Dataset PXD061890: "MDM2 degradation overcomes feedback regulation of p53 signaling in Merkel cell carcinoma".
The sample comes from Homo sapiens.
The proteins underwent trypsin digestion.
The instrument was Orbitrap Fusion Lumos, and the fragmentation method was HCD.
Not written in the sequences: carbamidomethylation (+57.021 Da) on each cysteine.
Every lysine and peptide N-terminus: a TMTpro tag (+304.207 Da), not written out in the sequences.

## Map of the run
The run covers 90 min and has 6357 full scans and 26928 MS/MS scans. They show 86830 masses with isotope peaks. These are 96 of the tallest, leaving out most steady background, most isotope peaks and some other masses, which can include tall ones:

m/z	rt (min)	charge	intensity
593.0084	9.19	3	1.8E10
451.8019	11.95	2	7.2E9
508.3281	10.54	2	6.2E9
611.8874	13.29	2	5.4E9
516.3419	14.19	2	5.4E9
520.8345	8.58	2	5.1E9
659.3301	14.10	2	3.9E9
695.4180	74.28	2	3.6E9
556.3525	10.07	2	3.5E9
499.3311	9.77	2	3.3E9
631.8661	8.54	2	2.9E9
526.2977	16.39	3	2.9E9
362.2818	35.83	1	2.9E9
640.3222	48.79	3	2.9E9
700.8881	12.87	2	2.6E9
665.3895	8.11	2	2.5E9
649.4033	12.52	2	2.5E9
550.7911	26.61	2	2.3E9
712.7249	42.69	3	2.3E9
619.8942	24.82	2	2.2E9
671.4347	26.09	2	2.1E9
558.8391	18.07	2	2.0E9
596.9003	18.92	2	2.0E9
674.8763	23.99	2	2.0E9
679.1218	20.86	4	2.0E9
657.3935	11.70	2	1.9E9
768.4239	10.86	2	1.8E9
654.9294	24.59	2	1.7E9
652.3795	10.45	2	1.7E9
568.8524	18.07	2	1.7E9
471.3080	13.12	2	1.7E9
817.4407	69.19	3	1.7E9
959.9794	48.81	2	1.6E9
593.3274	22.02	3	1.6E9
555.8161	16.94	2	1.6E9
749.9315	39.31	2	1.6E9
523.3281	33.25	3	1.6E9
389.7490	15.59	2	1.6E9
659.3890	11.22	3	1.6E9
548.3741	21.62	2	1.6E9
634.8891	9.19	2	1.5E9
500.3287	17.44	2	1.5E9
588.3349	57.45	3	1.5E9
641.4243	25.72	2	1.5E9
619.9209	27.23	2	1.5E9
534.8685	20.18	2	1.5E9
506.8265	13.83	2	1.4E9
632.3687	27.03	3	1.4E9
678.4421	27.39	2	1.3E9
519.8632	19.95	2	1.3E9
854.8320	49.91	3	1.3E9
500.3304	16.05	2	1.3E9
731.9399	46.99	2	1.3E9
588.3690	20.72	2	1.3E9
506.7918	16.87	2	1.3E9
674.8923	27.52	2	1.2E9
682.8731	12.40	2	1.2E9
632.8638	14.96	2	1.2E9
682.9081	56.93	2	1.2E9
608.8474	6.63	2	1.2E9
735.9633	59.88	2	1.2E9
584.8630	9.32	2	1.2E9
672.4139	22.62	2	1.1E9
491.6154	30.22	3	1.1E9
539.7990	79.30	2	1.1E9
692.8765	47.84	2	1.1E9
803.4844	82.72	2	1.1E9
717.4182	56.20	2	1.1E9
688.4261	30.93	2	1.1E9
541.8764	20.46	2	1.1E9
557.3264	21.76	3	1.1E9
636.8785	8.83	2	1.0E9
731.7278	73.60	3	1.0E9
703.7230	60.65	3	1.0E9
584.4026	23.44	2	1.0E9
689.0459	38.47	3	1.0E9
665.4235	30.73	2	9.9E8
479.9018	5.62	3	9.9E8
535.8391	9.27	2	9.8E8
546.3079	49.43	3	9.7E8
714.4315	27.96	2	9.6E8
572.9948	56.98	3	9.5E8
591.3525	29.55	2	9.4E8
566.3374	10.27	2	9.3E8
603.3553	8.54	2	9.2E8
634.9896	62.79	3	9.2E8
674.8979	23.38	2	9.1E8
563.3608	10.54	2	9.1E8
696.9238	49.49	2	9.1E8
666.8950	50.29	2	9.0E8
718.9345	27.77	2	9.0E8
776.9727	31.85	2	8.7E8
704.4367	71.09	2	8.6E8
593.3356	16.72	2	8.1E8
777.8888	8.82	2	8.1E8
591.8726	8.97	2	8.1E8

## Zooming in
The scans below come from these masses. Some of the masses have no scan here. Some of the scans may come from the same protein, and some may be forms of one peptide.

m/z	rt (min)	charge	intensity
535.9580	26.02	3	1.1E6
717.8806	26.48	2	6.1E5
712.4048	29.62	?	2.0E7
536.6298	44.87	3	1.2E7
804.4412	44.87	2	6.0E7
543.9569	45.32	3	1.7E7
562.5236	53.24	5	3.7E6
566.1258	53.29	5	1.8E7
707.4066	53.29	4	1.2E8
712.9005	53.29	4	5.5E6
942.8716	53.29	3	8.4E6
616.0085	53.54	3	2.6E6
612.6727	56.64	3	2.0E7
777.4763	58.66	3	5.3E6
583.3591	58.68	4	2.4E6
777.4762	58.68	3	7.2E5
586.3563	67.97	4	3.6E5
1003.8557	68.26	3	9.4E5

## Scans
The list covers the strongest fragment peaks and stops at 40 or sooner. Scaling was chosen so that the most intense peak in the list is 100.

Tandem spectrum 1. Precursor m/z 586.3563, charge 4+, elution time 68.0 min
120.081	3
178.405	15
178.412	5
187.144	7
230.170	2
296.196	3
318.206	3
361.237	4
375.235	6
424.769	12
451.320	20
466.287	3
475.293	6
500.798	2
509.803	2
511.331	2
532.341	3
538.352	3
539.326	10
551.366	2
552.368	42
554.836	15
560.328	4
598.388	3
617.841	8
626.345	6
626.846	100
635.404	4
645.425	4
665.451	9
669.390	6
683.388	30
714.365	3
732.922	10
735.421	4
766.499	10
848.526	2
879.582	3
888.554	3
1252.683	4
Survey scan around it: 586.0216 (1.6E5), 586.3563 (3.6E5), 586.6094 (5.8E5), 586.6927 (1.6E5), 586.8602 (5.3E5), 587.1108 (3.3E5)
Peak identities: none
Sequences that fit: unassigned

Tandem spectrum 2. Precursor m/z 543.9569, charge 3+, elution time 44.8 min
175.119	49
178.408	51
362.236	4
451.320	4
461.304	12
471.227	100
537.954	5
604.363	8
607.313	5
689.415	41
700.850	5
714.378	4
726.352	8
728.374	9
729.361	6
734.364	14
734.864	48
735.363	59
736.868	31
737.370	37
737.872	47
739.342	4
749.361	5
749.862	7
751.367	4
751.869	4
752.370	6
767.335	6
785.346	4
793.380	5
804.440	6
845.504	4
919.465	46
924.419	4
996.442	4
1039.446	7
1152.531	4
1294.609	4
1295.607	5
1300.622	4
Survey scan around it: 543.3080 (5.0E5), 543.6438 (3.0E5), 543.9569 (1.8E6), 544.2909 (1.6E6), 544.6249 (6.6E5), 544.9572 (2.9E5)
Peak identities:
175.119 → y(1) +R
919.465 → y(8)
362.236 → b(1) +G
461.304 → b(2) +V
714.378 → y(6)-NH3
1039.446 → y(9)-NH3
1152.531 → y(10)-NH3
537.954 → prec-H2O+++
Sequences that fit:
1) GVIDMGNSLIER, carrying a sodium ion in place of a proton (+21.982 Da) at an undetermined site (confidence 0.40)
Source protein: Spectrin alpha chain, non-erythrocytic 1 (SPTAN1, Q13813), if the peptide is right

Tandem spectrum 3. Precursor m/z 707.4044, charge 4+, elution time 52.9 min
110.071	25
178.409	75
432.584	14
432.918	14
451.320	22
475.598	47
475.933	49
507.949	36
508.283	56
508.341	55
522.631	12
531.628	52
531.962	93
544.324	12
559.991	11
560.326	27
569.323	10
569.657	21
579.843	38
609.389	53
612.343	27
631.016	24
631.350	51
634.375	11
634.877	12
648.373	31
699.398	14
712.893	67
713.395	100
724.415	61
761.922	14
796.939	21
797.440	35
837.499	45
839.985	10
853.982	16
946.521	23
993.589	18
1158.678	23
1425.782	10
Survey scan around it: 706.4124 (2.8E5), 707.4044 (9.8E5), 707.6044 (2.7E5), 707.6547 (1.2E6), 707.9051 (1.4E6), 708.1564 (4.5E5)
Peak identities:
451.320 → y(1) +K
508.341 → y(2) +G
609.389 → y(3) +T
724.415 → y(4) +D
837.499 → y(5) +L
993.589 → y(7) +GV
544.324 → b(7)++
1158.678 → b(8) +A
579.843 → b(8)++
648.373 → b(9)++ +H
432.584 → b(9)+++
712.893 → b(10)++ +E
475.598 → b(10)+++
507.949 → b(11)+++ +P
796.939 → b(12)++ +A
531.628 → b(12)+++
569.323 → b(13)+++ +I
631.016 → b(15)+++ +QG
110.071 → H immonium
432.918 → b(9)+++ iso1
475.933 → b(10)+++ iso1
508.283 → b(11)+++ iso1
531.962 → b(12)+++ iso1
569.657 → b(13)+++ iso1
631.350 → b(15)+++ iso1
713.395 → b(10)++ iso1
797.440 → b(12)++ iso1
Sequences that fit:
1) RLEAELAAHEPAIQGVLDTGK (confidence 0.99)
Source protein: Spectrin alpha chain, non-erythrocytic 1 (SPTAN1, Q13813)

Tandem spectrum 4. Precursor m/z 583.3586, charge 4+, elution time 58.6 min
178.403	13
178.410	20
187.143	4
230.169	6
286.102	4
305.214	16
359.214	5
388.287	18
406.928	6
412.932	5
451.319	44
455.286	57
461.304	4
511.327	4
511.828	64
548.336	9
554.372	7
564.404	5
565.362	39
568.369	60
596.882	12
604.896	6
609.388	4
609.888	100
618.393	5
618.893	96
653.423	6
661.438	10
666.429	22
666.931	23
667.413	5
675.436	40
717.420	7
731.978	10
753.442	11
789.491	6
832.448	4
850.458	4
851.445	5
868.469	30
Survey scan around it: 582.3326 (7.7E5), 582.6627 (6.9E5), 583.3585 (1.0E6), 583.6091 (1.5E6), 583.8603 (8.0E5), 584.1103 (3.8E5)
Peak identities:
451.319 → y(1) +K
565.362 → y(2) +N
753.442 → y(4) +ST
868.469 → y(5) +N[Deamidated]
455.286 → b(3)++ +KGD
511.828 → b(4)++ +I
568.369 → b(5)++ +L
618.893 → b(6)++ +T
675.436 → b(7)++ +L
731.978 → b(8)++ +L
789.491 → b(9)++ +N[Deamidated]
548.336 → y(2)-NH3
850.458 → y(5)-H2O
851.445 → y(5)-NH3
609.888 → b(6)-H2O++
666.429 → b(7)-H2O++
305.214 → intact tag
666.931 → b(7)-H2O++ iso1
Sequences that fit:
1) KGDILTLLN[Deamidated]STNK (confidence 0.99)
Source protein: Spectrin alpha chain, non-erythrocytic 1 (SPTAN1, Q13813)

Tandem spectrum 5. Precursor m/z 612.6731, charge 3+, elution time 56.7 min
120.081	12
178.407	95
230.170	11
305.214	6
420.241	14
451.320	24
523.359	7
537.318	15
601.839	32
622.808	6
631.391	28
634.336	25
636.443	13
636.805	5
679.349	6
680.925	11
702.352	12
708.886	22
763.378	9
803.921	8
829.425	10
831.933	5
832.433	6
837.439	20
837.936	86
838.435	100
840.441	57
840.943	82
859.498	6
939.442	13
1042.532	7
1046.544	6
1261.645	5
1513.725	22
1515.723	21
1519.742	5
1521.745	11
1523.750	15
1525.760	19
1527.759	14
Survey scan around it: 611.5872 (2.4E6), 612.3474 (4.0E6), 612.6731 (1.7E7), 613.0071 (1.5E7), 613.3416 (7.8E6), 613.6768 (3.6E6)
Peak identities: none
Sequences that fit: unknown

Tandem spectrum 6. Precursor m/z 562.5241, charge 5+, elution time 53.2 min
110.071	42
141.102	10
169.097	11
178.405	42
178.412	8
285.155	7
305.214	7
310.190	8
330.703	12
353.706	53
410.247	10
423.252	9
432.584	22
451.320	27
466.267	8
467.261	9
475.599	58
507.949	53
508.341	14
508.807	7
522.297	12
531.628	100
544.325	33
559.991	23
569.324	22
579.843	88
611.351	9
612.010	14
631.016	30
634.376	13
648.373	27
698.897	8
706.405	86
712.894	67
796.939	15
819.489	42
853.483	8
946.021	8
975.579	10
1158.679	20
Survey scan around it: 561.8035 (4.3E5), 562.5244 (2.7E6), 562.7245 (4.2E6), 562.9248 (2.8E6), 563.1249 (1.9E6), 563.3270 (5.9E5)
Against scan 3, the neutral mass is about 18.00 Da lighter. Recurring here: scan 3's b(10)+++, b(11)+++, b(12)++, b(12)+++, b(13)+++, b(15)+++, y(1) and y(2). Shifted by that mass: that scan's y(4) to 706.405, y(5) to 819.489, y(7) to 975.579.
Peak identities:
451.320 → y(1) +K
508.341 → y(2) +G
706.405 → y(4) +DT[Dehydrated]
353.706 → y(4)++
819.489 → y(5) +L
410.247 → y(5)++
975.579 → y(7) +GV
508.807 → b(6)++
544.325 → b(7)++ +A
1158.679 → b(8) +A
579.843 → b(8)++
648.373 → b(9)++ +H
432.584 → b(9)+++
712.894 → b(10)++ +E
475.599 → b(10)+++
507.949 → b(11)+++ +P
796.939 → b(12)++ +A
531.628 → b(12)+++
853.483 → b(13)++ +I
569.324 → b(13)+++
612.010 → b(14)+++ +Q
946.021 → b(15)++ +G
631.016 → b(15)+++
141.102 → PA-CO internal
169.097 → PA internal
285.155 → QGV internal
467.261 → PAIQG internal
110.071 → H immonium
305.214 → intact tag
Sequences that fit:
1) RLEAELAAHEPAIQGVLDT[Dehydrated]GK (confidence 0.60)
2) RLEAELAAHEPAIQGVLD[Dehydrated]TGK (confidence 0.30)
Source protein: Spectrin alpha chain, non-erythrocytic 1 (SPTAN1, Q13813)

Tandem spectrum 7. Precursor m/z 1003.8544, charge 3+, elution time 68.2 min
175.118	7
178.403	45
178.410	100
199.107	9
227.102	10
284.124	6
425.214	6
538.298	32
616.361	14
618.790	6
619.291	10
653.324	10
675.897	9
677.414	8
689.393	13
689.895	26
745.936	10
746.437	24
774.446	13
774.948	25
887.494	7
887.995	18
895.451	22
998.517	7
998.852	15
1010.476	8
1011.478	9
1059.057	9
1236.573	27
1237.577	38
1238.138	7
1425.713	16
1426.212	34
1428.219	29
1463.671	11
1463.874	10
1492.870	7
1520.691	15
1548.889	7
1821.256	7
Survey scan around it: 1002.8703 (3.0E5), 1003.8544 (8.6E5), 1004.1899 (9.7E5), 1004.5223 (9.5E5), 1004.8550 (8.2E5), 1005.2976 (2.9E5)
Peak identities:
175.118 → y(1) +R
425.214 → y(3) +YS
538.298 → y(4) +L
653.324 → y(5) +D
895.451 → y(7) +LE
1010.476 → y(8) +D
1236.573 → y(10) +PE
618.790 → y(10)++
689.393 → b(10)++
745.936 → b(11)++ +L
774.446 → b(12)++ +G
887.494 → b(14)++ +PE
284.124 → GPE internal
1011.478 → y(8) iso1
1237.577 → y(10) iso1
Sequences that fit:
1) VSRPQTGLSFLGPEPEDLEDLYSR (confidence 0.90)
Source protein: 26S proteasome regulatory subunit 6B (PSMC4, P43686)

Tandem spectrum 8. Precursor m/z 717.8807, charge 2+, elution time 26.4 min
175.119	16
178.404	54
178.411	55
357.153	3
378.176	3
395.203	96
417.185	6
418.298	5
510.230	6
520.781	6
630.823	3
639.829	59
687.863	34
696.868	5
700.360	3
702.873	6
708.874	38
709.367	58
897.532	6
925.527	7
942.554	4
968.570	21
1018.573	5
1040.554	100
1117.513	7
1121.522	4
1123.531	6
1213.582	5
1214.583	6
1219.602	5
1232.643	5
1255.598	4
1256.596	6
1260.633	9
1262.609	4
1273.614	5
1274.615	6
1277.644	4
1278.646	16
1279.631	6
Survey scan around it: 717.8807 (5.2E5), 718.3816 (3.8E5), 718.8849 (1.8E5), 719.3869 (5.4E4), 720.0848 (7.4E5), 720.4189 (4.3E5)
Peak identities:
175.119 → y(1) +R
395.203 → y(3) +YG
510.230 → y(4) +D
418.298 → b(1) +L
925.527 → b(6)
1040.554 → b(7) +D
1260.633 → b(9) +YG
378.176 → y(3)-NH3
897.532 → a(6)
1232.643 → a(9)
708.874 → prec-H2O++
709.367 → prec-NH3++
Sequences that fit:
1) LLVGSEDYGR plus a sodium ion in place of a proton (+21.982 Da), site not determined (confidence 0.40)
Source protein: Spectrin alpha chain, non-erythrocytic 1 (SPTAN1, Q13813), if the peptide is right

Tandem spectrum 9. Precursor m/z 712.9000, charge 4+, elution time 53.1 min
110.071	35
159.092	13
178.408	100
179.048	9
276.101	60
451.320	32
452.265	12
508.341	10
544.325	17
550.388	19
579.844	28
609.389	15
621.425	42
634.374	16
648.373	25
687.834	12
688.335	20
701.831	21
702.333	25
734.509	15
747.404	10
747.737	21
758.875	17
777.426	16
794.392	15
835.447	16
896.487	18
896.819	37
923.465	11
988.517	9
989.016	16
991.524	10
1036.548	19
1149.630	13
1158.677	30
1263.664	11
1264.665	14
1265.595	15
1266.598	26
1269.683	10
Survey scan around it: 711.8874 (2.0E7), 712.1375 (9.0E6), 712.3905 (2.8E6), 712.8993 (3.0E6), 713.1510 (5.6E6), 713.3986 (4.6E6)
Peak identities:
451.320 → y(1) +K
508.341 → y(2) +G
609.389 → y(3) +T
777.426 → y(12)++
452.265 → b(5)++
544.325 → b(7)++ +LA
1158.677 → b(8) +A
579.844 → b(8)++
648.373 → b(9)++ +H
747.404 → b(18)+++
110.071 → H immonium
747.737 → b(18)+++ iso1
Sequences that fit:
1) RLEAELAAHEPAIQGVLDTGK with a sodium ion in place of a proton (+21.982 Da); the site is not settled (confidence 0.40)
Source protein: Spectrin alpha chain, non-erythrocytic 1 (SPTAN1, Q13813), if the peptide is right

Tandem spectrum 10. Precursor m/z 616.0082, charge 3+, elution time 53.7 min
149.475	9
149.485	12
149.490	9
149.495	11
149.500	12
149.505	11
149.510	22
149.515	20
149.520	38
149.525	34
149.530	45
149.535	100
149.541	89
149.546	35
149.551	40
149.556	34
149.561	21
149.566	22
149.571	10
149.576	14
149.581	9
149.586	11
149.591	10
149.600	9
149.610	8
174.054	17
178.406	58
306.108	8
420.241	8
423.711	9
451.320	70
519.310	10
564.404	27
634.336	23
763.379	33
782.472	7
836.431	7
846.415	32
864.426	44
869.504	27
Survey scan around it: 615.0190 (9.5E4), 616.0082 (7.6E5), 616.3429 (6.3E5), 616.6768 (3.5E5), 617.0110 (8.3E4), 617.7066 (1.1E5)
Peak identities:
451.320 → y(1) +K
564.404 → y(2) +I
782.472 → y(3) +W[Dioxidation]
869.504 → y(4) +S
420.241 → b(1) +D
519.310 → b(2) +V
634.336 → b(3) +D
763.379 → b(4) +E
864.426 → b(5) +T
846.415 → b(5)-H2O
836.431 → a(5)
Sequences that fit:
1) DVDETISW[Dioxidation]IK (confidence 0.90)
Source protein: Spectrin alpha chain, non-erythrocytic 1 (SPTAN1, Q13813)

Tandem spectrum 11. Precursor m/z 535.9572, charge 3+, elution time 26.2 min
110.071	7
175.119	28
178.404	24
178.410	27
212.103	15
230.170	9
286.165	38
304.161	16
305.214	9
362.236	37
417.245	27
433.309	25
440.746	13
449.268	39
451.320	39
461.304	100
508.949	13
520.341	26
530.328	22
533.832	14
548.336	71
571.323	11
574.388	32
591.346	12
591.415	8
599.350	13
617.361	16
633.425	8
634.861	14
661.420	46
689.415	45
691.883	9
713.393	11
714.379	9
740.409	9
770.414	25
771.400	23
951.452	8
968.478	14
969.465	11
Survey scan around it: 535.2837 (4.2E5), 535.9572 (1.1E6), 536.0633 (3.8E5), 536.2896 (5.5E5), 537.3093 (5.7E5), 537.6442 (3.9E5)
Peak identities:
175.119 → y(1) +R
304.161 → y(2) +E
417.245 → y(3) +I
530.328 → y(4) +L
599.350 → y(5) +S[Dehydrated]
713.393 → y(6) +N
770.414 → y(7) +G
362.236 → b(1) +G
461.304 → b(2) +V
574.388 → b(3) +I
689.415 → b(4) +D
968.478 → y(9)-CH4SO
433.309 → a(2)
661.420 → a(4)
305.214 → intact tag
Sequences that fit:
1) GVIDM[Oxidation]GNS[Dehydrated]LIER (confidence 0.80)
Source protein: Spectrin alpha chain, non-erythrocytic 1 (SPTAN1, Q13813), if the peptide is right

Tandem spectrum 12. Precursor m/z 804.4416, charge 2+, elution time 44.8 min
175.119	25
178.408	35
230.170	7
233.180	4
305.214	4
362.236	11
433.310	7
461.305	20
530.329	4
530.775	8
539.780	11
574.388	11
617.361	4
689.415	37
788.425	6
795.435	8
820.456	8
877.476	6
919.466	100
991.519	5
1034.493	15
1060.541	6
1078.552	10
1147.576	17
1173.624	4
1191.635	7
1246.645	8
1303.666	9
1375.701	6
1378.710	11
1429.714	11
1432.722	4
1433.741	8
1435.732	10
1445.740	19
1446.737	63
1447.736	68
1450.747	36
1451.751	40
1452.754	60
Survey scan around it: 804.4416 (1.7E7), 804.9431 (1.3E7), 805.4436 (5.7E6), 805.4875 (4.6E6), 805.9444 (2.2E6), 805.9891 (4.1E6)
Peak identities:
175.119 → y(1) +R
530.329 → y(4) +LIE
617.361 → y(5) +S
788.425 → y(7) +GN
919.466 → y(8) +M
1034.493 → y(9) +D
1147.576 → y(10) +I
1246.645 → y(11) +V
362.236 → b(1) +G
461.305 → b(2) +V
574.388 → b(3) +I
689.415 → b(4) +D
820.456 → b(5) +M
877.476 → b(6) +G
991.519 → b(7) +N
1078.552 → b(8) +S
1191.635 → b(9) +L
1060.541 → b(8)-H2O
1173.624 → b(9)-H2O
433.310 → a(2)
795.435 → prec-H2O++
305.214 → intact tag
Sequences that fit:
1) GVIDMGNSLIER (confidence 0.99)
Source protein: Spectrin alpha chain, non-erythrocytic 1 (SPTAN1, Q13813)

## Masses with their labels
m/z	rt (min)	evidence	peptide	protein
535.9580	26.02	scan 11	GVIDM[Oxidation]GNS[Dehydrated]LIER (uncertain)	SPTAN1, if the peptide is right
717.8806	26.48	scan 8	LLVGSEDYGR + a sodium ion in place of a proton (+21.982 Da) (site open) (only a guess)	SPTAN1, if the peptide is right
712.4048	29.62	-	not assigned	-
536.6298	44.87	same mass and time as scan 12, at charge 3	GVIDMGNSLIER	SPTAN1
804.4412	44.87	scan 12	GVIDMGNSLIER	SPTAN1
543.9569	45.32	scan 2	GVIDMGNSLIER plus a sodium ion in place of a proton (+21.982 Da), site not determined (only a guess)	SPTAN1, if the peptide is right
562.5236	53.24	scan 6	RLEAELAAHEPAIQGVLDT[Dehydrated]GK (site uncertain)	SPTAN1
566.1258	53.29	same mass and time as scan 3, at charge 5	RLEAELAAHEPAIQGVLDTGK	SPTAN1
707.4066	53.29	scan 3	RLEAELAAHEPAIQGVLDTGK	SPTAN1
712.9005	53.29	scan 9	RLEAELAAHEPAIQGVLDTGK with a sodium ion in place of a proton (+21.982 Da) (unlocalised) (only a guess)	SPTAN1, if the peptide is right
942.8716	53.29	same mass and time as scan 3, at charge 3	RLEAELAAHEPAIQGVLDTGK	SPTAN1
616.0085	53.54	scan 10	DVDETISW[Dioxidation]IK	SPTAN1
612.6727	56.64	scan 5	not assigned	-
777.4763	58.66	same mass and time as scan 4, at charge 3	KGDILTLLN[Deamidated]STNK	SPTAN1
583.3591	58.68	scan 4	KGDILTLLN[Deamidated]STNK	SPTAN1
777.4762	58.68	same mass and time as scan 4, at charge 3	KGDILTLLN[Deamidated]STNK	SPTAN1
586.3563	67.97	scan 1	not assigned	-
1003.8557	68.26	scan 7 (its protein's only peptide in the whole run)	VSRPQTGLSFLGPEPEDLEDLYSR	PSMC4 (rests on one peptide)

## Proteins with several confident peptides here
- Scans 3, 4, 6, 10 and 12: 4 peptides of Spectrin alpha chain, non-erythrocytic 1 (SPTAN1, Q13813). These scans cover residues 263-272, 990-1002, 1608-1619 and 1808-1828 of its 2472 residues. Scans 2, 8, 9 and 11 may belong here too.